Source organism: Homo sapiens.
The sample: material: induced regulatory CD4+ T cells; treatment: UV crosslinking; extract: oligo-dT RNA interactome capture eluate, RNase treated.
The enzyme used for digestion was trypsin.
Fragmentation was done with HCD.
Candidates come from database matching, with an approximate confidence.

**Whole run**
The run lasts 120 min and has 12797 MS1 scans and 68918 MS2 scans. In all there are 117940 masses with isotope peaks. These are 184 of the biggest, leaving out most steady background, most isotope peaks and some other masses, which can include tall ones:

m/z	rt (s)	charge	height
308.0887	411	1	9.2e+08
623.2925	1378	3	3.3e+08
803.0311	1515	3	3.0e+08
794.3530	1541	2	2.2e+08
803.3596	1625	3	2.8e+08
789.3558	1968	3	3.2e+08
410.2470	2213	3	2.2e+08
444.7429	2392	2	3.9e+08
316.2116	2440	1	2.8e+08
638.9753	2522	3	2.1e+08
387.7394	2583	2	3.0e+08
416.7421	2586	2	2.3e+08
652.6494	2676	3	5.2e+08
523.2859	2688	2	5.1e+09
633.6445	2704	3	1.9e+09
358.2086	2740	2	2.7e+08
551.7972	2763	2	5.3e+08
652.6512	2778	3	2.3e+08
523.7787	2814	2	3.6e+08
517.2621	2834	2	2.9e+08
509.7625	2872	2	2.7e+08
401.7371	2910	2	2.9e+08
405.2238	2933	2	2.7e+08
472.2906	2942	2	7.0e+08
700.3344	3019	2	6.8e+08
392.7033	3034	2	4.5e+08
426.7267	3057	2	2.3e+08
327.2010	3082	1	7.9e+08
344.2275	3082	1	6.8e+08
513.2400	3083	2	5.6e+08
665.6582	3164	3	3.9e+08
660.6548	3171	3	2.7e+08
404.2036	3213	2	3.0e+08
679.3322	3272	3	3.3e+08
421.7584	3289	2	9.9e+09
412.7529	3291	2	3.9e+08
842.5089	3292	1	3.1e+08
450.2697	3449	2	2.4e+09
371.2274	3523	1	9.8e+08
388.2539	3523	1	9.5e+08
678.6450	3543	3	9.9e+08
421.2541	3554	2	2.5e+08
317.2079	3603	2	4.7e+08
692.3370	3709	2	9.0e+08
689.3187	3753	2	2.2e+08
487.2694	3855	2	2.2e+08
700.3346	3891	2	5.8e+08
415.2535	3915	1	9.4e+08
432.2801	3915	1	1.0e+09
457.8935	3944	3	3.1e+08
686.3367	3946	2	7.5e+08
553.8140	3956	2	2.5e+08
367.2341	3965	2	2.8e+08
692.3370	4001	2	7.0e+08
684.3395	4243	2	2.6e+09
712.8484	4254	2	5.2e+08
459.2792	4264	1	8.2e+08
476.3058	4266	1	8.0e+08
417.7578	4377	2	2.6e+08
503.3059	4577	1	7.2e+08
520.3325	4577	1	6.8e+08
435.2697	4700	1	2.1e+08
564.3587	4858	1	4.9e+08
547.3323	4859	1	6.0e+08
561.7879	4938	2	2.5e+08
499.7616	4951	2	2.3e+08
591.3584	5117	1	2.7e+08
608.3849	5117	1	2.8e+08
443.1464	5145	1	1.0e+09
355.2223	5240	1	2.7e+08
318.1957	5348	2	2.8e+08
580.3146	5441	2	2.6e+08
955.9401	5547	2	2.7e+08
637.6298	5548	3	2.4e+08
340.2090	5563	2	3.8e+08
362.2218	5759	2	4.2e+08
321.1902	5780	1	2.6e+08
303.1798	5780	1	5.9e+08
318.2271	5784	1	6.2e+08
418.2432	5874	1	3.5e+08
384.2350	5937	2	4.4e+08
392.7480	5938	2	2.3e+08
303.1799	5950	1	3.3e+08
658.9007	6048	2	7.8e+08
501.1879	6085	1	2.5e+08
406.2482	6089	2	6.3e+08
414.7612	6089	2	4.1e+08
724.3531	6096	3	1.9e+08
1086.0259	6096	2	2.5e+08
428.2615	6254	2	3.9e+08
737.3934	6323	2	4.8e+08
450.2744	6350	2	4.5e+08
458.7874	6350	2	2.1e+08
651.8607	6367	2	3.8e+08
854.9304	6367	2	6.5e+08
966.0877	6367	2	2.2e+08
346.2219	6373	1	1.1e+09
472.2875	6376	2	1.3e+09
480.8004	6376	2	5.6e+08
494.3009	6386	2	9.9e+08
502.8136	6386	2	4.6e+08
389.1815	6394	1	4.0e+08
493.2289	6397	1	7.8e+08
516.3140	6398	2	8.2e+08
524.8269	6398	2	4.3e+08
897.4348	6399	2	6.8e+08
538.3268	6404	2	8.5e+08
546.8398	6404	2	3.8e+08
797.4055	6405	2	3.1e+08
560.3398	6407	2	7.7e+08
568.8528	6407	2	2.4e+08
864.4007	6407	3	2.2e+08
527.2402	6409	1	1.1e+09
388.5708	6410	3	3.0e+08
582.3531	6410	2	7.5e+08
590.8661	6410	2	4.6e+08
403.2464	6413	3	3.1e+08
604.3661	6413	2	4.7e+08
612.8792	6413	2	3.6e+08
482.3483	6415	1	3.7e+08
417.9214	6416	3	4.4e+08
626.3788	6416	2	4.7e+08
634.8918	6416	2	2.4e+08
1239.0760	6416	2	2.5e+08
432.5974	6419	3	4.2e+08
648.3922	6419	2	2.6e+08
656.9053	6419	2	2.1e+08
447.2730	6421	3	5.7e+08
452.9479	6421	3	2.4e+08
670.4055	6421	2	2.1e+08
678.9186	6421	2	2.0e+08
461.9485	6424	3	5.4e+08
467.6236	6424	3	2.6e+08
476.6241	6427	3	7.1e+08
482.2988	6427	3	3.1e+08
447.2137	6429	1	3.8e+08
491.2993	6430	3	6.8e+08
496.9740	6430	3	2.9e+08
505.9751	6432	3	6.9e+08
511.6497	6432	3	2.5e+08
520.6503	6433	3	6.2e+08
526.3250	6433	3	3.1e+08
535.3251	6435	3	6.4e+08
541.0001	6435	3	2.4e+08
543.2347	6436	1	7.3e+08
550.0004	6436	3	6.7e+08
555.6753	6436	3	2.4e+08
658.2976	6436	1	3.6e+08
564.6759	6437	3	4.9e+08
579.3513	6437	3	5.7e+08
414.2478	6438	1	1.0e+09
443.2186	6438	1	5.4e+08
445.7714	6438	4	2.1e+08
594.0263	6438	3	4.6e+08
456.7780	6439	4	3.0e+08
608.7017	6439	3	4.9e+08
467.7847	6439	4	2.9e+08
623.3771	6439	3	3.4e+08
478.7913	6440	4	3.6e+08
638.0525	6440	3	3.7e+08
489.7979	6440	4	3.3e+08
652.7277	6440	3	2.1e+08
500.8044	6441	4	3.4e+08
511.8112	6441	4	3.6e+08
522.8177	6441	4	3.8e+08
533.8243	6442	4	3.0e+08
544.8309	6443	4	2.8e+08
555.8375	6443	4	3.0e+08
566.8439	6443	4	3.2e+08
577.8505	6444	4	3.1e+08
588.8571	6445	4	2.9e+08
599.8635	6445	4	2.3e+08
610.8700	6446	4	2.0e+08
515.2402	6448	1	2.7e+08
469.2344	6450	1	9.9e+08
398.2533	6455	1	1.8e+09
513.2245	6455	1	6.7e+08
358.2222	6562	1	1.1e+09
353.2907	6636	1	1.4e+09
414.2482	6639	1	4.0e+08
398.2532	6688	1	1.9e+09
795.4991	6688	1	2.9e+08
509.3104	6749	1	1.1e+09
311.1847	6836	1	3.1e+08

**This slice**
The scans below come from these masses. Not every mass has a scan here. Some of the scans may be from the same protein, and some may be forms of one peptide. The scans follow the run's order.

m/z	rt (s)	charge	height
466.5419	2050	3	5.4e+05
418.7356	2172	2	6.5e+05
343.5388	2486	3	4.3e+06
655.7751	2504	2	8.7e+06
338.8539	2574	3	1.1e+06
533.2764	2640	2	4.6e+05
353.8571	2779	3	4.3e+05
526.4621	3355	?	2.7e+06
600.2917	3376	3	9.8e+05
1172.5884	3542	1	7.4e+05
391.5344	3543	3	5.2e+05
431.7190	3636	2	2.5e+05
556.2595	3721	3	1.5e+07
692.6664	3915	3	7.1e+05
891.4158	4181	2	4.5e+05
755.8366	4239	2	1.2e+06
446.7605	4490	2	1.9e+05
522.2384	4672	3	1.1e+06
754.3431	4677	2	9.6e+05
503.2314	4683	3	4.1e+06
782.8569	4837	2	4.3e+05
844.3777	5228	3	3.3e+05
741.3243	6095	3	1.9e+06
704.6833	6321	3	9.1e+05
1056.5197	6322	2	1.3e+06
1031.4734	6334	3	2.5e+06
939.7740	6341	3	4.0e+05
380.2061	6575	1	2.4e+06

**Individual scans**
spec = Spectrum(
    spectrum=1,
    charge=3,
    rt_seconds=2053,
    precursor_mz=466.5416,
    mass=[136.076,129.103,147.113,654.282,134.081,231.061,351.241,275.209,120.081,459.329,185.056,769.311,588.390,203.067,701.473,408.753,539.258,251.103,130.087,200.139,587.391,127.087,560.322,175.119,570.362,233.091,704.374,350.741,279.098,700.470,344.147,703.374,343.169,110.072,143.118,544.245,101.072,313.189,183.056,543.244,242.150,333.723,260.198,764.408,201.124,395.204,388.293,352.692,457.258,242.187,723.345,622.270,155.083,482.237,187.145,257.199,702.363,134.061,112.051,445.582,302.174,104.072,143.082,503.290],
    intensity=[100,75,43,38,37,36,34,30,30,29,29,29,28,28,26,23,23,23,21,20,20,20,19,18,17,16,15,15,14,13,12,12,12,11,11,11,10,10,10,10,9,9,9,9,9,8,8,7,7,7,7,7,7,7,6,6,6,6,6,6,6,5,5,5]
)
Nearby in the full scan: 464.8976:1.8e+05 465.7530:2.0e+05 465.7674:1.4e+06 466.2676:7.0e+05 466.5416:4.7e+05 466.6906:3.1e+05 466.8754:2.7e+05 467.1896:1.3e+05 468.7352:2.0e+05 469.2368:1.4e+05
Marked peaks:
| m/z | ion |
|---|---|
| 147.113 | y(1) +K |
| 503.290 | y(4) +AER |
| 560.322 | y(5) +G |
| 764.408 | y(7) +GF |
| 622.270 | y(11)(2+) |
| 155.083 | b(2) +GP |
| 129.103 | y(1)-H2O |
| 130.087 | y(1)-NH3 |
| 127.087 | a(2) |
| 120.081 | Imm-F |
Best match: GPDNSM[Dioxidation]GFGAERK, possible

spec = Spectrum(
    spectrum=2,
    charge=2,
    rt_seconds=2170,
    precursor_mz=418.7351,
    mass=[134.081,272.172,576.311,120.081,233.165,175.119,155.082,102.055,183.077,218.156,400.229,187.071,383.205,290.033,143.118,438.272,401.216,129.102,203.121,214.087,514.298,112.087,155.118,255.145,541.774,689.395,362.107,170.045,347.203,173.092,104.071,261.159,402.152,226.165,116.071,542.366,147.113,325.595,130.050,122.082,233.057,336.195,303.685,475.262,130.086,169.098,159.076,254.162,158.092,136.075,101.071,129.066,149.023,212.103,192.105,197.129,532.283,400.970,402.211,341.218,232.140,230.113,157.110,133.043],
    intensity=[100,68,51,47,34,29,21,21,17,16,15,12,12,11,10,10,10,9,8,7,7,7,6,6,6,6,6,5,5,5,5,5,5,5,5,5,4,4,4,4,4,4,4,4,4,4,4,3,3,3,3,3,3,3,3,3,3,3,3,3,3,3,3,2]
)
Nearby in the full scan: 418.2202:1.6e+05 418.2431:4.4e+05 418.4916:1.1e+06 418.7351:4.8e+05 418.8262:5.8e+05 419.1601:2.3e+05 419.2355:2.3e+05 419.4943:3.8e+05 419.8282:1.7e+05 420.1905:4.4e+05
Marked peaks:
| m/z | ion |
|---|---|
| 175.119 | y(1) +R |
| 347.203 | y(3) +TA |
| 475.262 | y(4) +Q |
| 576.311 | y(5) +T |
| 689.395 | y(6) +I |
| 261.159 | b(2) +FI |
| 157.110 | y(1)-H2O |
| 158.092 | y(1)-NH3 |
| 336.195 | y(6)-H2O(2+) |
| 233.165 | a(2) |
| 101.071 | Imm-Q |
| 112.087 | Imm-R-NH3 |
| 120.081 | Imm-F |
Best match: FITQTAR, likely

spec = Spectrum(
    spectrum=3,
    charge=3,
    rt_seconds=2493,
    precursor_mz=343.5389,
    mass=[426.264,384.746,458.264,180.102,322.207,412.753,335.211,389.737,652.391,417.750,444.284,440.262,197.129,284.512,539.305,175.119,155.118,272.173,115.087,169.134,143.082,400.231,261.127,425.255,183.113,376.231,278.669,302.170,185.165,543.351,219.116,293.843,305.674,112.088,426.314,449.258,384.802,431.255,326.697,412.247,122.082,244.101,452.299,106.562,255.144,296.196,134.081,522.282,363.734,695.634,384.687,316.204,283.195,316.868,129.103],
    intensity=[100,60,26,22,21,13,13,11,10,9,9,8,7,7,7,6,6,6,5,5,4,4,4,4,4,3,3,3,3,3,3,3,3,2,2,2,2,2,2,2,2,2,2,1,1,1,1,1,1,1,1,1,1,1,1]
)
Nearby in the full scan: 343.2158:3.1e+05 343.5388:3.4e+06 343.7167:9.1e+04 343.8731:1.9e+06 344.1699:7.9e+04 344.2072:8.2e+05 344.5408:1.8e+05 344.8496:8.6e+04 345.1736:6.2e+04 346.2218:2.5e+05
Marked peaks:
| m/z | ion |
|---|---|
| 175.119 | y(1) +R |
| 272.173 | y(2) +P |
| 400.231 | y(3) +Q |
| 278.669 | y(4)(2+) +R |
| 335.211 | y(5)(2+) +L |
| 384.746 | y(6)(2+) +V |
| 458.264 | y(7)(2+) +M[Oxidation] |
| 261.127 | b(2) +LM[Oxidation] |
| 255.144 | y(2)-NH3 |
| 539.305 | y(4)-NH3 |
| 652.391 | y(5)-NH3 |
| 326.697 | y(5)-NH3(2+) |
| 376.231 | y(6)-NH3(2+) |
| 426.264 | y(7)-CH4SO(2+) |
| 197.129 | b(2)-CH4SO |
| 296.196 | b(3)-CH4SO |
| 322.207 | parent-CH4SO(3+) |
| 112.088 | Imm-R-NH3 |
Best match: LM[Oxidation]VLRQPR, confident

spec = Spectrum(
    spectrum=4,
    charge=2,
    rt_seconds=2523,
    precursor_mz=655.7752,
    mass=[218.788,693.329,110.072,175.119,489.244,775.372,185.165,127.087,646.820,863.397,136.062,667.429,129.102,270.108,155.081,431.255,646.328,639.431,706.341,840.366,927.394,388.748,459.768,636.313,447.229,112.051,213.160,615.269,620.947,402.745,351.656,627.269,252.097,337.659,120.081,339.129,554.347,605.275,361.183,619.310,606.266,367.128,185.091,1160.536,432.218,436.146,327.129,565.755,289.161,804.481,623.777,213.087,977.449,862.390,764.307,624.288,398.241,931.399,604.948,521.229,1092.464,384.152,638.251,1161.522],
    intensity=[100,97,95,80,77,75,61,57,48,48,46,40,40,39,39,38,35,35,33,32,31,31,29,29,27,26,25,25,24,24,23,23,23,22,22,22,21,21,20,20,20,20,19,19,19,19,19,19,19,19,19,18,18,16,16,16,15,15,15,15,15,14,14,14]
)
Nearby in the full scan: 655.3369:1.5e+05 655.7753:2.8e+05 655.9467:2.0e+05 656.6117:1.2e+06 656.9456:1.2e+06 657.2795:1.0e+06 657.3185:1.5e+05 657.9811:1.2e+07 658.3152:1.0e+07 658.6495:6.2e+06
Marked peaks:
| m/z | ion |
|---|---|
| 175.119 | y(1) +R |
| 361.183 | y(2) +E[Carbamidomethyl] |
| 432.218 | y(3) +A |
| 489.244 | y(4) +G |
| 636.313 | y(5) +F |
| 693.329 | y(6) +G |
| 840.366 | y(7) +M[Oxidation] |
| 927.394 | y(8) +S |
| 521.229 | y(9)(2+) +N |
| 627.269 | y(11)(2+) +PD |
| 155.081 | b(2) +GP |
| 270.108 | b(3) +D |
| 384.152 | b(4) +N |
| 863.397 | y(8)-CH4SO |
| 977.449 | y(9)-CH4SO |
| 1092.464 | y(10)-CH4SO |
| 252.097 | b(3)-H2O |
| 367.128 | b(4)-NH3 |
| 127.087 | a(2) |
| 623.777 | parent-CH4SO(2+) |
| 327.129 | int PDN |
| 120.081 | Imm-F |
Best match: GPDNSM[Oxidation]GFGAE[Carbamidomethyl]R, probable

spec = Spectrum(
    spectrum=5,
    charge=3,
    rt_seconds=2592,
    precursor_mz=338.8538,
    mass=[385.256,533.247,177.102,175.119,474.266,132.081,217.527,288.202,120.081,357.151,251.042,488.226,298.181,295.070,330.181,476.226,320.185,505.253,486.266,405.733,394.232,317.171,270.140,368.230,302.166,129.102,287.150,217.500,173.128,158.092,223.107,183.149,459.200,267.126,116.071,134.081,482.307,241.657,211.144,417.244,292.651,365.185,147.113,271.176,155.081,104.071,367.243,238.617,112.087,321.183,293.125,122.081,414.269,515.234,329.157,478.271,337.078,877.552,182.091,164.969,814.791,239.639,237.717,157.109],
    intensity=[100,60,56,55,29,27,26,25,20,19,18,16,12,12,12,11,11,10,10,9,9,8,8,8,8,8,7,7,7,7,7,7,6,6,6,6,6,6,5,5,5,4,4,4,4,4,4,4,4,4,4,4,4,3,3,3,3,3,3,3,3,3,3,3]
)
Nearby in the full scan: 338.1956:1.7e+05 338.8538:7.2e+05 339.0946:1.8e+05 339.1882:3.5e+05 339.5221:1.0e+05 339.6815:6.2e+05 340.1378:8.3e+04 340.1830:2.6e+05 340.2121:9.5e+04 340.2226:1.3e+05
Marked peaks: no ion series assigned
Best match: no peptide assigned

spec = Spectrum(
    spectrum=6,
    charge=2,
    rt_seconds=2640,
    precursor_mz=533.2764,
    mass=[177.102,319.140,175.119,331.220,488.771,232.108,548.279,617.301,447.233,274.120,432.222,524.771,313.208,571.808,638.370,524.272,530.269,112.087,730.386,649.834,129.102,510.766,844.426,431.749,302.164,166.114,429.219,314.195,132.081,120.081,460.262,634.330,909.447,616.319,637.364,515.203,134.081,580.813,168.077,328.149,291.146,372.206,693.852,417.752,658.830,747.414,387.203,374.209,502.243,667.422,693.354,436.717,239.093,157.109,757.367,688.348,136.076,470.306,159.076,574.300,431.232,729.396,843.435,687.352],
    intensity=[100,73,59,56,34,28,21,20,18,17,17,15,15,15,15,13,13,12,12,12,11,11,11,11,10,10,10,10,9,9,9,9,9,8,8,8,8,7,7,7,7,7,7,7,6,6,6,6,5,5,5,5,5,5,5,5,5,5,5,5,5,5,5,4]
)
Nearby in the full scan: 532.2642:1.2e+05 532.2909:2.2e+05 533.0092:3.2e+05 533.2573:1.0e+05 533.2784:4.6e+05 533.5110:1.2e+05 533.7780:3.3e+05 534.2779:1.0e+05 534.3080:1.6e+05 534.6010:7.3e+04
Marked peaks:
| m/z | ion |
|---|---|
| 175.119 | y(1) +R |
| 331.220 | y(2) +R |
| 634.330 | y(5) +STD |
| 747.414 | y(6) +I |
| 374.209 | y(6)(2+) |
| 431.232 | y(7)(2+) +N |
| 319.140 | b(2) +[Carbamidomethyl]-FN |
| 432.222 | b(3) +I |
| 157.109 | y(1)-H2O |
| 313.208 | y(2)-H2O |
| 314.195 | y(2)-NH3 |
| 429.219 | y(3)-NH3 |
| 530.269 | y(4)-NH3 |
| 616.319 | y(5)-H2O |
| 617.301 | y(5)-NH3 |
| 729.396 | y(6)-H2O |
| 730.386 | y(6)-NH3 |
| 843.435 | y(7)-H2O |
| 844.426 | y(7)-NH3 |
| 177.102 | a(1) |
| 291.146 | a(2) |
| 524.272 | parent-H2O(2+) |
| 524.771 | parent-NH3(2+) |
| 112.087 | Imm-R-NH3 |
| 120.081 | Imm-F |
Best match: [Carbamidomethyl]-FNISTDRR, probable

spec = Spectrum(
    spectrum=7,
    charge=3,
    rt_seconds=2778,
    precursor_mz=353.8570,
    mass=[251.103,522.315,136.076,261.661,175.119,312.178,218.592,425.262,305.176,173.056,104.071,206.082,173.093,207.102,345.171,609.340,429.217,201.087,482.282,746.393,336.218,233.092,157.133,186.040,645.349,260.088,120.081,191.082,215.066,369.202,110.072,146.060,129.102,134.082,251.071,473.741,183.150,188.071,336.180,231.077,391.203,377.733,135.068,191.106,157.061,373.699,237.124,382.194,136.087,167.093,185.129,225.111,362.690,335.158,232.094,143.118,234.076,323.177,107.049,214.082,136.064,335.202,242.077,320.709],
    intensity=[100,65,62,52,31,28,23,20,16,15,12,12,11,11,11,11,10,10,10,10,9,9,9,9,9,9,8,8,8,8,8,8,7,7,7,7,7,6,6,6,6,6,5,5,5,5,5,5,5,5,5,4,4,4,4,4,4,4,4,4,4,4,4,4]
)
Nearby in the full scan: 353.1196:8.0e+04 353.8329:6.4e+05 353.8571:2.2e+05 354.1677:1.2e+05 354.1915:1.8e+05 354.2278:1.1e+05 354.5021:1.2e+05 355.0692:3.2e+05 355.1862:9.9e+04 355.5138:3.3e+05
Marked peaks:
| m/z | ion |
|---|---|
| 175.119 | y(1) +R |
| 369.202 | y(2) +H[Carbamidomethyl] |
| 482.282 | y(3) +L |
| 645.349 | y(4) +Y |
| 323.177 | y(4)(2+) |
| 746.393 | y(5) +T |
| 373.699 | y(5)(2+) |
| 473.741 | y(7)(2+) +AE |
| 185.129 | b(2) +LA |
| 429.217 | y(6)-H2O(2+) |
| 157.133 | a(2) |
| 110.072 | Imm-H |
| 136.076 | Imm-Y |
Best match: LAETYLH[Carbamidomethyl]R, unlikely

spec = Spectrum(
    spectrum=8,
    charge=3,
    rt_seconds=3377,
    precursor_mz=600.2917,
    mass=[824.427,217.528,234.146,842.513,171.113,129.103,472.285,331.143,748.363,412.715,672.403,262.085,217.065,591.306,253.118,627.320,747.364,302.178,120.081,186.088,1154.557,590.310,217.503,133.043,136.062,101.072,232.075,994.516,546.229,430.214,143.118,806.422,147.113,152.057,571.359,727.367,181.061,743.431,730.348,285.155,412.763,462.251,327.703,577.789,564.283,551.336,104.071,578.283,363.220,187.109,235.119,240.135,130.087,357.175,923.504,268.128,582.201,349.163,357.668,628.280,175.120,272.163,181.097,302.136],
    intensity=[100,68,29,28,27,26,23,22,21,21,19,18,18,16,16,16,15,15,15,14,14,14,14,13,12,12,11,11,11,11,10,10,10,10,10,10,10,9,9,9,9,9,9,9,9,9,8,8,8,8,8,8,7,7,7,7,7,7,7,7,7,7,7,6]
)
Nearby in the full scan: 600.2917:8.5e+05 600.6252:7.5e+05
Marked peaks:
| m/z | ion |
|---|---|
| 147.113 | y(1) +K |
| 234.146 | y(2) +S |
| 590.310 | y(5) +NLE |
| 727.367 | y(6) +H |
| 824.427 | y(7) +P |
| 412.715 | y(7)(2+) |
| 923.504 | y(8) +V |
| 462.251 | y(8)(2+) |
| 994.516 | y(9) +A |
| 1154.557 | y(10) +C[Carbamidomethyl] |
| 577.789 | y(10)(2+) |
| 627.320 | y(11)(2+) +V |
| 262.085 | b(2) +M[Oxidation]N |
| 546.229 | b(5) +GQV |
| 129.103 | y(1)-H2O |
| 130.087 | y(1)-NH3 |
| 806.422 | y(7)-H2O |
| 628.280 | b(6)-NH3 |
| 285.155 | int GQV |
| 331.143 | int VC[Carbamidomethyl]A |
| 349.163 | int PHN |
| 357.175 | int NLE |
| 430.214 | int VVC[Carbamidomethyl]A |
| 101.072 | Imm-Q |
| 133.043 | Imm-C(cam) |
Best match: M[Oxidation]NGQVVC[Carbamidomethyl]AVPHNLESK, confident

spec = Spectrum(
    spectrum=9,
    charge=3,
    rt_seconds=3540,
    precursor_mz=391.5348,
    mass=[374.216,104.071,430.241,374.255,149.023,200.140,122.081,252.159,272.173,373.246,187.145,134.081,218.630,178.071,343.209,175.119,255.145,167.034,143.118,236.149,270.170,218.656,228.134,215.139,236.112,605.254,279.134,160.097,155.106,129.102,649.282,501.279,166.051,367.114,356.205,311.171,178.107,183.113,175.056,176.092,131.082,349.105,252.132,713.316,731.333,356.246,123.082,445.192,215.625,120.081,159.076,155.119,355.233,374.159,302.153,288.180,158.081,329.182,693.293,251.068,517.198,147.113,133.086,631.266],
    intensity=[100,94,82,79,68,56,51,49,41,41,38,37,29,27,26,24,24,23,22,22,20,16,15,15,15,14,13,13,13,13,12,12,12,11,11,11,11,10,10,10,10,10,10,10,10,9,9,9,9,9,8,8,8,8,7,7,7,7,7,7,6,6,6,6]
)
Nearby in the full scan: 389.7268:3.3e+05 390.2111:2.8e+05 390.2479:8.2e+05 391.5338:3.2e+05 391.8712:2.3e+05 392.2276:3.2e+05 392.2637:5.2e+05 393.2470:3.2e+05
Marked peaks:
| m/z | ion |
|---|---|
| 175.119 | y(1) +R |
| 272.173 | y(2) +P |
| 343.209 | y(3) +A |
| 430.241 | y(4) +S |
| 215.625 | y(4)(2+) |
| 501.279 | y(5) +A |
| 731.333 | y(7) +DD |
| 228.134 | b(2) +NI |
| 329.182 | b(3) +T |
| 255.145 | y(2)-NH3 |
| 713.316 | y(7)-H2O |
| 311.171 | b(3)-H2O |
| 200.140 | a(2) |
| 445.192 | int TLDD |
Best match: NITLDDASAPR, confident

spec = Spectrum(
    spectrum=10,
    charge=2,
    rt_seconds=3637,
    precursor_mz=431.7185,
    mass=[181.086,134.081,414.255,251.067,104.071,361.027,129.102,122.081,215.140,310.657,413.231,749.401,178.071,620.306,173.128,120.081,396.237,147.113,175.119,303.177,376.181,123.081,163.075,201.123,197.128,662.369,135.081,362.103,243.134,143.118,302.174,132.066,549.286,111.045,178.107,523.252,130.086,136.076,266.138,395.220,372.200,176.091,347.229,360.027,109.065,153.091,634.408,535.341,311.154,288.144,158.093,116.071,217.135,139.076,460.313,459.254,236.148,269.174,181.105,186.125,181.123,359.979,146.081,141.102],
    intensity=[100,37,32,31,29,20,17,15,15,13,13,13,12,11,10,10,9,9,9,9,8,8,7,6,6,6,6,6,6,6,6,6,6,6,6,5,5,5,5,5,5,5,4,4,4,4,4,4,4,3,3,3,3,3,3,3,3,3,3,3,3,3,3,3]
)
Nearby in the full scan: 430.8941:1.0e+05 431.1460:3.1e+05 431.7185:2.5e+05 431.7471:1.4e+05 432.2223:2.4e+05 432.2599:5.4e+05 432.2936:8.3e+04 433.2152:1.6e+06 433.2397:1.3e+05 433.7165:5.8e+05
Marked peaks:
| m/z | ion |
|---|---|
| 147.113 | y(1) +K |
| 376.181 | y(3) +GD[Carbamidomethyl] |
| 523.252 | y(4) +F |
| 620.306 | y(5) +P |
| 310.657 | y(5)(2+) |
| 243.134 | b(2) +EL |
| 129.102 | y(1)-H2O |
| 130.086 | y(1)-NH3 |
| 215.140 | a(2) |
| 120.081 | Imm-F |
Best match: ELPFGD[Carbamidomethyl]K, possible

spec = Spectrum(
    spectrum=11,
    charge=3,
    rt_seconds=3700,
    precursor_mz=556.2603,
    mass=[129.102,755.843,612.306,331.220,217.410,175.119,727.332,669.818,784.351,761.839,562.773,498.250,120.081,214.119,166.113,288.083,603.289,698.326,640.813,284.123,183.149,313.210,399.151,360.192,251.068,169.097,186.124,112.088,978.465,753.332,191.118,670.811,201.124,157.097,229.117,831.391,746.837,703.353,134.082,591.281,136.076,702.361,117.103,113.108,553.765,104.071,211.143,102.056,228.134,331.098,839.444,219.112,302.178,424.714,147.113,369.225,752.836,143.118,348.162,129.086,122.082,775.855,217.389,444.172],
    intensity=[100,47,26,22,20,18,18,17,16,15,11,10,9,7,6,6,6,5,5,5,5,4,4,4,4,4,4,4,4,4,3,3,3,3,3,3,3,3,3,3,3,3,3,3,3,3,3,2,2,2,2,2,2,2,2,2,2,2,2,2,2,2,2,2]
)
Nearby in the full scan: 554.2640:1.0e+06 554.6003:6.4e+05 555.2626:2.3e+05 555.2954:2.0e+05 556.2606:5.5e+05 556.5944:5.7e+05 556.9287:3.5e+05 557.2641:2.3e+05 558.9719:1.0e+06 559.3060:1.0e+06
Marked peaks:
| m/z | ion |
|---|---|
| 175.119 | y(1) +R |
| 331.220 | y(2) +R |
| 166.113 | y(2)(2+) |
| 360.192 | y(6)(2+) |
| 424.714 | y(7)(2+) +E |
| 498.250 | y(8)(2+) +F |
| 562.773 | y(9)(2+) +E |
| 612.306 | y(10)(2+) +V |
| 669.818 | y(11)(2+) +D |
| 727.332 | y(12)(2+) +D |
| 755.843 | y(13)(2+) +G |
| 157.097 | b(1) +[Carbamidomethyl]-V |
| 214.119 | b(2) +G |
| 444.172 | b(4) +DD |
| 746.837 | b(13)(2+) |
| 313.210 | y(2)-H2O |
| 603.289 | y(5)-NH3 |
| 831.391 | y(7)-NH3 |
| 978.465 | y(8)-NH3 |
| 553.765 | y(9)-H2O(2+) |
| 129.102 | a(1) |
| 186.124 | a(2) |
| 201.124 | int VE-CO |
| 229.117 | int VE |
| 288.083 | int GDD |
| 102.056 | Imm-E |
| 112.088 | Imm-R-NH3 |
| 120.081 | Imm-F |
Best match: [Carbamidomethyl]-VGDDVEFEVSSDRR, likely

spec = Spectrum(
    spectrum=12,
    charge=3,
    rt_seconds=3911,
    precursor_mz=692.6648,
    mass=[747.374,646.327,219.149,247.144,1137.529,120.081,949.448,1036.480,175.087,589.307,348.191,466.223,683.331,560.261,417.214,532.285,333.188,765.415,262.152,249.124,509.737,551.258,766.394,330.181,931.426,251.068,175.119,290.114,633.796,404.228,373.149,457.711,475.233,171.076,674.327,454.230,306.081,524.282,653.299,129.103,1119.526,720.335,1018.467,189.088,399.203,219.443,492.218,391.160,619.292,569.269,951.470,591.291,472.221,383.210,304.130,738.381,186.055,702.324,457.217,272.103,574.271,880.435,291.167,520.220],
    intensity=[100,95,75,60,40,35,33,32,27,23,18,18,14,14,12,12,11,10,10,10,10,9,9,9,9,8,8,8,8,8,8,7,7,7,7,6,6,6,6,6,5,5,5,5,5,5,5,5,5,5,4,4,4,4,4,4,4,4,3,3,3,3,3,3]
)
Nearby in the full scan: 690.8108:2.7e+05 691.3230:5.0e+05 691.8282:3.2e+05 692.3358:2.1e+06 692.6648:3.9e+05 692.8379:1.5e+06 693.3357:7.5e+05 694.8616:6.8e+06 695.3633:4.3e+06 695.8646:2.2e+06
Marked peaks:
| m/z | ion |
|---|---|
| 291.167 | y(3) +SGK |
| 454.230 | y(4) +Y |
| 765.415 | y(7) +PTI |
| 383.210 | y(7)(2+) |
| 880.435 | y(8) +D |
| 951.470 | y(9) +A |
| 653.299 | b(6) |
| 766.394 | b(7) +I |
| 129.103 | y(1)-H2O |
Best match: TH[Carbamidomethyl]SVNGITEEADPTIYSGK, unlikely; else [Carbamidomethyl]-THSVNGITEEADPTIYSGK, unlikely

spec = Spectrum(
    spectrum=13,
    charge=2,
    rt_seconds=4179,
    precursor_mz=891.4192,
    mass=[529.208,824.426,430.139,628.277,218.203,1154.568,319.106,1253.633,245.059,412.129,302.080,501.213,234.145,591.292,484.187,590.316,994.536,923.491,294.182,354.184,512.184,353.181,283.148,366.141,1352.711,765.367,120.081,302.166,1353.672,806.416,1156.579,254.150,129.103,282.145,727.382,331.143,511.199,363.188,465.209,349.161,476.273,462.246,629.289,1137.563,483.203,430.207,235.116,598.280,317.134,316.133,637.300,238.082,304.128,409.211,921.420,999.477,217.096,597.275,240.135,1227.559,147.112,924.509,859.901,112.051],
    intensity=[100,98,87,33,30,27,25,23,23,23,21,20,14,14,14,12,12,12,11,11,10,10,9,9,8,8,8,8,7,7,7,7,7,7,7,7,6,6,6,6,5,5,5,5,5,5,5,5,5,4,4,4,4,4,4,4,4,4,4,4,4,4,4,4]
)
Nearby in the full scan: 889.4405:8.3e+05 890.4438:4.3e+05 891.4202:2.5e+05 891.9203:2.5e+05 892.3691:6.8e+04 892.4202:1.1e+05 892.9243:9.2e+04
Relative to scan 8, this peptide measures about 17.03 Da lighter. The peaks in common include that scan's y(1), y(2), y(5), y(7), y(8), y(9) and y(10). Shifted by that mass: that scan's b(2) to 245.059, b(5) to 529.208.
Marked peaks:
| m/z | ion |
|---|---|
| 147.112 | y(1) +K |
| 234.145 | y(2) +S |
| 363.188 | y(3) +E |
| 476.273 | y(4) +L |
| 590.316 | y(5) +N |
| 824.426 | y(7) +PH |
| 923.491 | y(8) +V |
| 994.536 | y(9) +A |
| 1154.568 | y(10) +C[Carbamidomethyl] |
| 1253.633 | y(11) +V |
| 1352.711 | y(12) +V |
| 245.059 | b(2) +M[Oxidation]N[Ammonia-loss] |
| 302.080 | b(3) +G |
| 430.139 | b(4) +Q |
| 529.208 | b(5) +V |
| 628.277 | b(6) +V |
| 129.103 | y(1)-H2O |
| 806.416 | y(7)-H2O |
| 238.082 | b(3)-CH4SO |
| 366.141 | b(4)-CH4SO |
| 412.129 | b(4)-H2O |
| 465.209 | b(5)-CH4SO |
| 511.199 | b(5)-H2O |
| 512.184 | b(5)-NH3 |
| 501.213 | a(5) |
| 331.143 | int VC[Carbamidomethyl]A |
| 349.161 | int PHN |
| 462.246 | int PHNL |
| 591.292 | int PHNLE |
Best match: M[Oxidation]N[Ammonia-loss]GQVVC[Carbamidomethyl]AVPHNLESK, likely; else M[Oxidation]NGQ[Ammonia-loss]VVC[Carbamidomethyl]AVPHNLESK, unlikely

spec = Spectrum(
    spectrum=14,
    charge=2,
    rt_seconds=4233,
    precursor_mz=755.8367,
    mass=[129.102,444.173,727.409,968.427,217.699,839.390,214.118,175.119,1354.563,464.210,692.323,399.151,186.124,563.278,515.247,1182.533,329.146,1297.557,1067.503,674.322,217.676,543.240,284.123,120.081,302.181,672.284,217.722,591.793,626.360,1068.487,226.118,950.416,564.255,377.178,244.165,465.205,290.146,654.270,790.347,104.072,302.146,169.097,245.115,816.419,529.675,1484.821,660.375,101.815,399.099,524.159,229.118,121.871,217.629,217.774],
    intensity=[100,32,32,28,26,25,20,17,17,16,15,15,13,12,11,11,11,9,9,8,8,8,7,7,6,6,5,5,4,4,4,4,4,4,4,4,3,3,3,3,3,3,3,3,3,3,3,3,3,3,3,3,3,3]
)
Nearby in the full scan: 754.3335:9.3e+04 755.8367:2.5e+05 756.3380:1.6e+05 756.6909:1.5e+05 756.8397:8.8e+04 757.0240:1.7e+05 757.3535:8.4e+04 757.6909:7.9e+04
Marked peaks:
| m/z | ion |
|---|---|
| 175.119 | y(1) +R |
| 290.146 | y(2) +D |
| 377.178 | y(3) +S |
| 464.210 | y(4) +S |
| 563.278 | y(5) +V |
| 692.323 | y(6) +E |
| 839.390 | y(7) +F |
| 968.427 | y(8) +E |
| 1067.503 | y(9) +V |
| 1182.533 | y(10) +D |
| 1297.557 | y(11) +D |
| 214.118 | b(2) +[Carbamidomethyl]-VG |
| 329.146 | b(3) +D |
| 444.173 | b(4) +D |
| 543.240 | b(5) +V |
| 672.284 | b(6) +E |
| 950.416 | y(8)-H2O |
| 654.270 | b(6)-H2O |
| 129.102 | a(1) |
| 186.124 | a(2) |
| 515.247 | a(5) |
| 229.118 | int VE |
| 120.081 | Imm-F |
Best match: [Carbamidomethyl]-VGDDVEFEVSSDR, likely

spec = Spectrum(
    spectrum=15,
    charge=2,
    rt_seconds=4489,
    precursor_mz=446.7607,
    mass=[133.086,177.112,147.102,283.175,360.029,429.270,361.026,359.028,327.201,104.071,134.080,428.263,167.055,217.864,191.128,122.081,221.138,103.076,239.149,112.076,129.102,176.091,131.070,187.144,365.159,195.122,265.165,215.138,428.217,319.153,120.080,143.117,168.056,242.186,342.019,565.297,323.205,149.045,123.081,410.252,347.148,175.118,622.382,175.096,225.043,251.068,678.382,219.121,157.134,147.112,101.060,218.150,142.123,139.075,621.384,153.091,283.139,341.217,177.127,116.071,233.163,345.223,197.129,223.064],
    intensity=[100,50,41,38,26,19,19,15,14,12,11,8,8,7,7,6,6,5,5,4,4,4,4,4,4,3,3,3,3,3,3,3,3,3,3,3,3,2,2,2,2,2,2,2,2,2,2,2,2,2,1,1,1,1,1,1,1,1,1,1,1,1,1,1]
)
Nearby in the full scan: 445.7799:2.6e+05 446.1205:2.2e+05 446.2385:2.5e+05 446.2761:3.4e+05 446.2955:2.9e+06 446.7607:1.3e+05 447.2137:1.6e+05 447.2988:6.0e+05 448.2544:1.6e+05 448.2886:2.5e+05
Marked peaks:
| m/z | ion |
|---|---|
| 147.112 | y(1) +K |
| 218.150 | y(2) +A |
| 565.297 | y(5) +AFQ[Deamidated] |
| 678.382 | y(6) +I |
| 215.138 | b(2) +LT |
| 129.102 | y(1)-H2O |
| 197.129 | b(2)-H2O |
| 187.144 | a(2) |
| 120.080 | Imm-F |
Best match: LTIAFQ[Deamidated]AK, unlikely

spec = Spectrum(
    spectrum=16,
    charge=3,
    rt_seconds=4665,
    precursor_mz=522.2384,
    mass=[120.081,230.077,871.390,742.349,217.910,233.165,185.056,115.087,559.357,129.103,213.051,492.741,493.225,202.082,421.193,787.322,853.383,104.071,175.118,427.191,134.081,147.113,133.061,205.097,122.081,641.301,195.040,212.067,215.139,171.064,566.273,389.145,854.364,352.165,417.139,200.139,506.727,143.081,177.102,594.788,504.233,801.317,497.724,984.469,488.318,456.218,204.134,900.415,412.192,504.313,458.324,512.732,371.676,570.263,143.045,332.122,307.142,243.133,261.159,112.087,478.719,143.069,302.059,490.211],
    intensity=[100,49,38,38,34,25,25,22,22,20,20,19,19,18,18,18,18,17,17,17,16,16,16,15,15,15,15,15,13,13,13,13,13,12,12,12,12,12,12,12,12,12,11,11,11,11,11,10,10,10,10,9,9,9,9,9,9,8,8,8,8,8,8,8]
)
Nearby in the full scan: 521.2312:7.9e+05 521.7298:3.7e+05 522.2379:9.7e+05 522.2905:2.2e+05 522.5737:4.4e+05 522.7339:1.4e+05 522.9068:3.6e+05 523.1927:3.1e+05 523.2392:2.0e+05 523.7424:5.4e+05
Marked peaks:
| m/z | ion |
|---|---|
| 147.113 | y(1) +K |
| 456.218 | y(3) +H[Carbamidomethyl]D |
| 570.263 | y(4) +N |
| 641.301 | y(5) +A |
| 742.349 | y(6) +T |
| 371.676 | y(6)(2+) |
| 871.390 | y(7) +E |
| 984.469 | y(8) +I |
| 492.741 | y(8)(2+) |
| 566.273 | y(9)(2+) +F |
| 594.788 | y(10)(2+) +G |
| 230.077 | b(2) +DN |
| 129.103 | y(1)-H2O |
| 853.383 | y(7)-H2O |
| 854.364 | y(7)-NH3 |
| 427.191 | y(7)-H2O(2+) |
| 212.067 | b(2)-H2O |
| 213.051 | b(2)-NH3 |
| 417.139 | b(4)-NH3 |
| 202.082 | a(2) |
| 177.102 | int FG-CO |
| 205.097 | int FG |
| 215.139 | int IE-CO |
| 233.165 | int FI-CO |
| 243.133 | int IE |
| 261.159 | int FI |
| 352.165 | int FGF |
| 120.081 | Imm-F |
Best match: DNFGFIETANH[Carbamidomethyl]DK, likely; else DNFGFIETANHD[Carbamidomethyl]K, unlikely

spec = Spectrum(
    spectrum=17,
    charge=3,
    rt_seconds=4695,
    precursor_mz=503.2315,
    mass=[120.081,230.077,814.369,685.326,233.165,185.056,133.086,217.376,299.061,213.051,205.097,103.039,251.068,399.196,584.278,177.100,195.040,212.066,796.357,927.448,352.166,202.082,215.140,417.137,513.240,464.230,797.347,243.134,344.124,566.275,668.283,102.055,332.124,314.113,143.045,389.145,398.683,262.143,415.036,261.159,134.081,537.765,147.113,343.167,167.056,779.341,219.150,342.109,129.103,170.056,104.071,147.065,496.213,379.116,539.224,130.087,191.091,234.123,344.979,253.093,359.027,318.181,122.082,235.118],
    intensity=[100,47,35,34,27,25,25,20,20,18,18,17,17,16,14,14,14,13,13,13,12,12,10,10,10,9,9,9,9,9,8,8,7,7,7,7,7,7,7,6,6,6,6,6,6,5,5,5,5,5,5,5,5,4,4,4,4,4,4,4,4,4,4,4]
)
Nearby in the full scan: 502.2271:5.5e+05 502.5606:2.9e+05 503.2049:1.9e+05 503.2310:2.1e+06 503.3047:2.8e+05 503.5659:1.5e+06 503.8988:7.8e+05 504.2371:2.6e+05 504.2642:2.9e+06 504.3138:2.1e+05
Marked peaks:
| m/z | ion |
|---|---|
| 147.113 | y(1) +K |
| 262.143 | y(2) +D |
| 399.196 | y(3) +H |
| 513.240 | y(4) +N |
| 584.278 | y(5) +A |
| 685.326 | y(6) +T |
| 343.167 | y(6)(2+) |
| 814.369 | y(7) +E |
| 927.448 | y(8) +I |
| 464.230 | y(8)(2+) |
| 537.765 | y(9)(2+) +F |
| 566.275 | y(10)(2+) +G |
| 230.077 | b(2) +DN |
| 129.103 | y(1)-H2O |
| 130.087 | y(1)-NH3 |
| 496.213 | y(4)-NH3 |
| 796.357 | y(7)-H2O |
| 797.347 | y(7)-NH3 |
| 398.683 | y(7)-H2O(2+) |
| 212.066 | b(2)-H2O |
| 213.051 | b(2)-NH3 |
| 417.137 | b(4)-NH3 |
| 202.082 | a(2) |
| 177.100 | int FG-CO |
| 205.097 | int FG |
| 215.140 | int IE-CO |
| 233.165 | int FI-CO |
| 243.134 | int IE |
| 253.093 | int HD |
| 261.159 | int FI |
| 318.181 | int GFI |
| 352.166 | int FGF |
| 102.055 | Imm-E |
| 120.081 | Imm-F |
Best match: DNFGFIETANHDK, confident

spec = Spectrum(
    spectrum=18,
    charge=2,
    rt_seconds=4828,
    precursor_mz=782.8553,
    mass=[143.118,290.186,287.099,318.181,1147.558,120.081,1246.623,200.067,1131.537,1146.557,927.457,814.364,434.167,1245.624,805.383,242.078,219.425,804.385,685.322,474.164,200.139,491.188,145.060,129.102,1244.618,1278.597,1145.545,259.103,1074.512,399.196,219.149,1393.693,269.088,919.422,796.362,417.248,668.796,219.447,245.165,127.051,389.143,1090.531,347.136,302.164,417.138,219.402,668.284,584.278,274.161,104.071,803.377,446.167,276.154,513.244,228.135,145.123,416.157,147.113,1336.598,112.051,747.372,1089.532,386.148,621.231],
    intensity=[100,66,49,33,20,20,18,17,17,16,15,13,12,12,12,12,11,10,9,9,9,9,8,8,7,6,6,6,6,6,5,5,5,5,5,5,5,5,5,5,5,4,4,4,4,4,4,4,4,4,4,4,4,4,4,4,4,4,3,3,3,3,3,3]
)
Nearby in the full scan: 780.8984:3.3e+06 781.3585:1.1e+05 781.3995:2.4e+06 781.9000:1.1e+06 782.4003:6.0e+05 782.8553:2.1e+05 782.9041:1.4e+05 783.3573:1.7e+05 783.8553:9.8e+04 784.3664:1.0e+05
Marked peaks:
| m/z | ion |
|---|---|
| 147.113 | y(1) +K |
| 399.196 | y(3) +HD |
| 513.244 | y(4) +N |
| 584.278 | y(5) +A |
| 685.322 | y(6) +T |
| 814.364 | y(7) +E |
| 927.457 | y(8) +I |
| 1074.512 | y(9) +F |
| 1131.537 | y(10) +G |
| 1278.597 | y(11) +F |
| 287.099 | b(2) +D[Carbamidomethyl]N |
| 434.167 | b(3) +F |
| 491.188 | b(4) +G |
| 129.102 | y(1)-H2O |
| 796.362 | y(7)-H2O |
| 269.088 | b(2)-H2O |
| 416.157 | b(3)-H2O |
| 417.138 | b(3)-NH3 |
| 474.164 | b(4)-NH3 |
| 621.231 | b(5)-NH3 |
| 145.060 | a(1) |
| 259.103 | a(2) |
| 318.181 | int GFI |
| 120.081 | Imm-F |
Best match: D[Carbamidomethyl]NFGFIETANHDK, possible; else [Carbamidomethyl]-DNFGFIETANHDK, unlikely

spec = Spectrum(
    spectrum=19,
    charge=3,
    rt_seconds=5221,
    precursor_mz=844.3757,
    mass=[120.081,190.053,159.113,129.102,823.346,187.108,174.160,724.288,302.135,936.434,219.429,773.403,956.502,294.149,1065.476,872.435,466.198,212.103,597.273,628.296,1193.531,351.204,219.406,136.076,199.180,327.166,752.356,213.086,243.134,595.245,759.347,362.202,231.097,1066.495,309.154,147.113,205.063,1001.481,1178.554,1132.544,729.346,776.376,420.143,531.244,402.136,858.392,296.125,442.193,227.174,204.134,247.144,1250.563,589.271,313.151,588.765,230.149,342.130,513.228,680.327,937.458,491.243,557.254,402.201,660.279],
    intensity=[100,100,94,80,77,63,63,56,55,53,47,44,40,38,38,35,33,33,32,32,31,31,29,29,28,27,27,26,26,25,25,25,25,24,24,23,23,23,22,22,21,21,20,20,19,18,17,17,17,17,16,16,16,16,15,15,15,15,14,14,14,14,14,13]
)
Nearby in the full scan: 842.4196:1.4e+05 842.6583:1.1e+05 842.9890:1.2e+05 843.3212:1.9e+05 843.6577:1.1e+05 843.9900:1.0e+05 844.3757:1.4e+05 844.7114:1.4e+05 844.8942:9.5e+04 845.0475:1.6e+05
Marked peaks:
| m/z | ion |
|---|---|
| 147.113 | y(1) +K |
| 294.149 | y(2) +M[Oxidation] |
| 466.198 | y(4) +GD |
| 595.245 | y(5) +E |
| 724.288 | y(6) +E |
| 823.346 | y(7) +V |
| 936.434 | y(8) +I |
| 1065.476 | y(9) +E |
| 1178.554 | y(10) +I |
| 187.108 | b(2) +SV |
| 302.135 | b(3) +D |
| 628.296 | b(6) +PTQ |
| 729.346 | b(7) +T |
| 858.392 | b(8) +E |
| 129.102 | y(1)-H2O |
| 230.149 | y(2)-CH4SO |
| 402.201 | y(4)-CH4SO |
| 531.244 | y(5)-CH4SO |
| 872.435 | y(8)-CH4SO |
| 1001.481 | y(9)-CH4SO |
| 159.113 | a(2) |
| 309.154 | int PTQ-H2O |
| 327.166 | int PTQ |
| 442.193 | int DPTQ |
| 557.254 | int PTQTE |
| 136.076 | Imm-Y |
Best match: SVDPTQTEYQGM[Oxidation]IEIVEEGDM[Oxidation]K, confident

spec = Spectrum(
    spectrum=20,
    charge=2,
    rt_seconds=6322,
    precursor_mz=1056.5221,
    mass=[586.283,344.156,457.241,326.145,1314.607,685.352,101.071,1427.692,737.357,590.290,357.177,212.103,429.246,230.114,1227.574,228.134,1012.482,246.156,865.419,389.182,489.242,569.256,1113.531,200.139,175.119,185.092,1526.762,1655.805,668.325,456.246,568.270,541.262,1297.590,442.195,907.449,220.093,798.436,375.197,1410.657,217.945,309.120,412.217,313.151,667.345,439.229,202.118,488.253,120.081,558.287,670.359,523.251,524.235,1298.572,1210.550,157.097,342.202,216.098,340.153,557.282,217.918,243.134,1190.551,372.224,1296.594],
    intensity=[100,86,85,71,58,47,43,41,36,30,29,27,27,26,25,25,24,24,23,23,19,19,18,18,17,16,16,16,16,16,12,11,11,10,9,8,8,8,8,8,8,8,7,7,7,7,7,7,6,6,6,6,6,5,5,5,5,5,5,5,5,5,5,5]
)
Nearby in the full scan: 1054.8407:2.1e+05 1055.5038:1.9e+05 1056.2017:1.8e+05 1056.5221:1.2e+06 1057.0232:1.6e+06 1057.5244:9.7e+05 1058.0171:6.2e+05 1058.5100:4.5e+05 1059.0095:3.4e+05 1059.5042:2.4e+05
Marked peaks:
| m/z | ion |
|---|---|
| 175.119 | y(1) +R |
| 246.156 | y(2) +A |
| 375.197 | y(3) +E |
| 489.242 | y(4) +N |
| 590.290 | y(5) +T |
| 737.357 | y(6) +F |
| 865.419 | y(7) +Q |
| 1012.482 | y(8) +F |
| 1113.531 | y(9) +T |
| 1227.574 | y(10) +N |
| 1314.607 | y(11) +S |
| 1427.692 | y(12) +L |
| 1526.762 | y(13) +V |
| 1655.805 | y(14) +E |
| 230.114 | b(2) +[Carbamidomethyl]-AT |
| 344.156 | b(3) +N |
| 457.241 | b(4) +I |
| 586.283 | b(5) +E |
| 685.352 | b(6) +V |
| 798.436 | b(7) +L |
| 1210.550 | y(10)-NH3 |
| 1296.594 | y(11)-H2O |
| 1297.590 | y(11)-NH3 |
| 1410.657 | y(12)-NH3 |
| 212.103 | b(2)-H2O |
| 326.145 | b(3)-H2O |
| 439.229 | b(4)-H2O |
| 568.270 | b(5)-H2O |
| 569.256 | b(5)-NH3 |
| 667.345 | b(6)-H2O |
| 668.325 | b(6)-NH3 |
| 101.071 | a(1) |
| 202.118 | a(2) |
| 429.246 | a(4) |
| 558.287 | a(5) |
| 200.139 | int NI-CO |
| 216.098 | int TN |
| 228.134 | int NI |
| 243.134 | int IE |
| 342.202 | int IEV |
| 357.177 | int NIE |
| 456.246 | int NIEV |
| 120.081 | Imm-F |
Best match: [Carbamidomethyl]-ATNIEVLSNTFQFTNEAR, possible

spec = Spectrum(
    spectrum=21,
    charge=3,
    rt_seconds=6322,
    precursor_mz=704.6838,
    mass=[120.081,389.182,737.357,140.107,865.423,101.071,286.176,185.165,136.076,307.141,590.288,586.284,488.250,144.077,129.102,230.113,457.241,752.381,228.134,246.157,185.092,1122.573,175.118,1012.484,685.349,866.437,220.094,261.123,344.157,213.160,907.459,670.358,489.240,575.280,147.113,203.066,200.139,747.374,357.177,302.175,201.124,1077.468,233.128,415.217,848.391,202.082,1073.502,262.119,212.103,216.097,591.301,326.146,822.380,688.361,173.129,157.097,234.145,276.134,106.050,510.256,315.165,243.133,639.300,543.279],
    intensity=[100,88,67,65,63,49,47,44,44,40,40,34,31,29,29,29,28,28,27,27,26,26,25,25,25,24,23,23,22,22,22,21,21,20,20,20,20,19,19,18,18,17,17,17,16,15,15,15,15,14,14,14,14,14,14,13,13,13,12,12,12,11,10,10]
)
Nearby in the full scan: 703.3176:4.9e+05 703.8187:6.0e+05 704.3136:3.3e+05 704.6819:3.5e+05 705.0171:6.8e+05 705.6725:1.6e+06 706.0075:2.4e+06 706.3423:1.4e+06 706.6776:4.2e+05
Marked peaks:
| m/z | ion |
|---|---|
| 175.118 | y(1) +R |
| 246.157 | y(2) +A |
| 489.240 | y(4) +NE |
| 590.288 | y(5) +T |
| 737.357 | y(6) +F |
| 865.423 | y(7) +Q |
| 1012.484 | y(8) +F |
| 230.113 | b(2) +[Carbamidomethyl]-AT |
| 344.157 | b(3) +N |
| 457.241 | b(4) +I |
| 586.284 | b(5) +E |
| 685.349 | b(6) +V |
| 848.391 | y(7)-NH3 |
| 212.103 | b(2)-H2O |
| 326.146 | b(3)-H2O |
| 101.071 | a(1) |
| 315.165 | int LSN |
| 357.177 | int NIE |
| 120.081 | Imm-F |
Best match: [Carbamidomethyl]-ATNIEVLSNTFQFTNEAR, likely

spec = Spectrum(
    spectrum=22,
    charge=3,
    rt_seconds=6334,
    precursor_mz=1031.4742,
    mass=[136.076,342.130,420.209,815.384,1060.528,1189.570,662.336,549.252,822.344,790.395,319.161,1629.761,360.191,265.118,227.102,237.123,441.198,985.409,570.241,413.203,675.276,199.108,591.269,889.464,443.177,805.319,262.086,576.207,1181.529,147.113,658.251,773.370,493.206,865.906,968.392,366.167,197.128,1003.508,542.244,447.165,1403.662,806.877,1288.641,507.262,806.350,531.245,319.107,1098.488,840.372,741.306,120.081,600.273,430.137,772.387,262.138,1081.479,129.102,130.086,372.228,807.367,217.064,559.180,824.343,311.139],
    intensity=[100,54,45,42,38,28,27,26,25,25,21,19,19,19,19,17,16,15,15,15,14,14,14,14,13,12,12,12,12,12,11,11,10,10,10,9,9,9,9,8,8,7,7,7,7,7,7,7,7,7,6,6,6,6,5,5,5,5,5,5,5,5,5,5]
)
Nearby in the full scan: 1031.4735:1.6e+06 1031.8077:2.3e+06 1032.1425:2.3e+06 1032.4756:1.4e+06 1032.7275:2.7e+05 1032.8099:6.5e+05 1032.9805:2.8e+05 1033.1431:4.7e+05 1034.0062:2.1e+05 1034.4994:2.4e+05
Marked peaks:
| m/z | ion |
|---|---|
| 147.113 | y(1) +K |
| 262.138 | y(2) +D |
| 319.161 | y(3) +G |
| 420.209 | y(4) +T |
| 549.252 | y(5) +E |
| 662.336 | y(6) +L |
| 790.395 | y(7) +Q |
| 889.464 | y(8) +V |
| 1003.508 | y(9) +N |
| 1060.528 | y(10) +G |
| 1189.570 | y(11) +E |
| 1288.641 | y(12) +V |
| 1403.662 | y(13) +D |
| 1629.761 | y(15) +PE |
| 815.384 | y(15)(2+) |
| 865.906 | y(16)(2+) +T |
| 262.086 | b(2) +M[Oxidation]N |
| 319.107 | b(3) +G |
| 447.165 | b(4) +Q |
| 576.207 | b(5) +E |
| 675.276 | b(6) +V |
| 822.344 | b(7) +F |
| 985.409 | b(8) +Y |
| 1098.488 | b(9) +L |
| 129.102 | y(1)-H2O |
| 130.086 | y(1)-NH3 |
| 531.245 | y(5)-H2O |
| 772.387 | y(7)-H2O |
| 773.370 | y(7)-NH3 |
| 806.877 | y(15)-NH3(2+) |
| 430.137 | b(4)-NH3 |
| 559.180 | b(5)-NH3 |
| 658.251 | b(6)-NH3 |
| 805.319 | b(7)-NH3 |
| 1181.529 | b(10)-H2O |
| 199.108 | int TP |
| 227.102 | int PE |
| 237.123 | int TY-CO |
| 265.118 | int TY |
| 311.139 | int FY |
| 342.130 | int PED |
| 366.167 | int TYT |
| 441.198 | int PEDV |
| 443.177 | int TPED |
| 570.241 | int PEDVE |
| 120.081 | Imm-F |
| 136.076 | Imm-Y |
Best match: M[Oxidation]NGQEVFYLTYTPEDVEGNVQLETGDK, confident

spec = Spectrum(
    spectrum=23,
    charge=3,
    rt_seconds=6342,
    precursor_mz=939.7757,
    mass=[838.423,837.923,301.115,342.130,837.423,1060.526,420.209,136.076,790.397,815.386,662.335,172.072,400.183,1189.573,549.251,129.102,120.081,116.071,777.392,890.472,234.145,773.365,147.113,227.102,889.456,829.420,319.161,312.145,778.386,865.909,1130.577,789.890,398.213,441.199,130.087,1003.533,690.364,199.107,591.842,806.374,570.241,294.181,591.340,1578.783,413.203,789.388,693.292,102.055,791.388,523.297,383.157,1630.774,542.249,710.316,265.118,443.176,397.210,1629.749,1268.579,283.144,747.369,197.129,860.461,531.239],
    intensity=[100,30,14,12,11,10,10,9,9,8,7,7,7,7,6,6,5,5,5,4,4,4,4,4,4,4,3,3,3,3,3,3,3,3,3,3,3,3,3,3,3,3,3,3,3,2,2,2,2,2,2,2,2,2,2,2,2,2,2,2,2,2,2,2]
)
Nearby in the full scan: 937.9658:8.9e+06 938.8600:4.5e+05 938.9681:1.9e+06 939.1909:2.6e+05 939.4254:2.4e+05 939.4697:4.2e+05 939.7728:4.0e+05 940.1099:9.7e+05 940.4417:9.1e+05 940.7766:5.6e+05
Marked peaks:
| m/z | ion |
|---|---|
| 147.113 | y(1) +K |
| 319.161 | y(3) +GD |
| 420.209 | y(4) +T |
| 549.251 | y(5) +E |
| 662.335 | y(6) +L |
| 790.397 | y(7) +Q |
| 889.456 | y(8) +V |
| 1060.526 | y(10) +GN |
| 1189.573 | y(11) +E |
| 1629.749 | y(15) |
| 815.386 | y(15)(2+) |
| 865.909 | y(16)(2+) +T |
| 172.072 | b(2) +NG |
| 301.115 | b(3) +E |
| 400.183 | b(4) +V |
| 710.316 | b(6) +FY |
| 129.102 | y(1)-H2O |
| 130.087 | y(1)-NH3 |
| 531.239 | y(5)-H2O |
| 773.365 | y(7)-NH3 |
| 383.157 | b(4)-NH3 |
| 693.292 | b(6)-NH3 |
| 806.374 | b(7)-NH3 |
| 1268.579 | b(11)-NH3 |
| 342.130 | int PED |
| 441.199 | int PEDV |
| 443.176 | int TPED |
| 570.241 | int PEDVE |
| 102.055 | Imm-E |
| 120.081 | Imm-F |
| 136.076 | Imm-Y |
Best match: NGEVFYLTYTPEDVEGNVQLETGDK, confident

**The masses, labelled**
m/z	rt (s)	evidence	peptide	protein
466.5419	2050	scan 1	GPDNSM[Dioxidation]GFGAERK (only a guess)	CSDE1, if the peptide is right
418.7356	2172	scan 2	FITQTAR (uncertain)	SLFN5, if the peptide is right
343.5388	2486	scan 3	LM[Oxidation]VLRQPR	CSDE1
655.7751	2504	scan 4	GPDNSM[Oxidation]GFGAE[Carbamidomethyl]R	CSDE1
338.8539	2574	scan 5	unknown	-
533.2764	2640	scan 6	[Carbamidomethyl]-FNISTDRR	CSDE1
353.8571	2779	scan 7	LAETYLH[Carbamidomethyl]R (only a guess)	DDX6, if the peptide is right
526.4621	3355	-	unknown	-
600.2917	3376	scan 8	M[Oxidation]NGQVVC[Carbamidomethyl]AVPHNLESK	CSDE1
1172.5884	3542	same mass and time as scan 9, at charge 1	NITLDDASAPR	CSDE1
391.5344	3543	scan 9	NITLDDASAPR	CSDE1
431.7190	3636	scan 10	ELPFGD[Carbamidomethyl]K (only a guess)	CSDE1, if the peptide is right
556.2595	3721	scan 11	[Carbamidomethyl]-VGDDVEFEVSSDRR (uncertain)	CSDE1, if the peptide is right
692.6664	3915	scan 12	TH[Carbamidomethyl]SVNGITEEADPTIYSGK (only a guess)	CSDE1, if the peptide is right
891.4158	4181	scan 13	M[Oxidation]N[Ammonia-loss]GQVVC[Carbamidomethyl]AVPHNLESK (uncertain)	CSDE1, if the peptide is right
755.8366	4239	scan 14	[Carbamidomethyl]-VGDDVEFEVSSDR (uncertain)	CSDE1, if the peptide is right
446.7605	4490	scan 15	LTIAFQ[Deamidated]AK (only a guess)	CSDE1, if the peptide is right
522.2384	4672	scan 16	DNFGFIETANH[Carbamidomethyl]DK (uncertain)	CSDE1, if the peptide is right
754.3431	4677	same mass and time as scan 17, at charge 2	DNFGFIETANHDK	CSDE1
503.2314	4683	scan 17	DNFGFIETANHDK	CSDE1
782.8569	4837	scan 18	D[Carbamidomethyl]NFGFIETANHDK (only a guess)	CSDE1, if the peptide is right
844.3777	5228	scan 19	SVDPTQTEYQGM[Oxidation]IEIVEEGDM[Oxidation]K	CSDE1
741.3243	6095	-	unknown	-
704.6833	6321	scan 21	[Carbamidomethyl]-ATNIEVLSNTFQFTNEAR (uncertain)	CSDE1, if the peptide is right
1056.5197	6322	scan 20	[Carbamidomethyl]-ATNIEVLSNTFQFTNEAR (uncertain)	CSDE1, if the peptide is right
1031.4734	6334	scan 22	M[Oxidation]NGQEVFYLTYTPEDVEGNVQLETGDK	a variant or close relative of CSDE1
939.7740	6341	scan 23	NGEVFYLTYTPEDVEGNVQLETGDK	CSDE1
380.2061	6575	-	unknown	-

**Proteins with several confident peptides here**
- Scans 3, 4, 6, 8, 9, 17, 19, 22 and 23: 9 peptides of Cold shock domain-containing protein E1 (CSDE1, O75534) or of its close relatives. Scans 1, 10, 11, 12, 13, 14, 15, 16, 18, 20 and 21 may belong here too.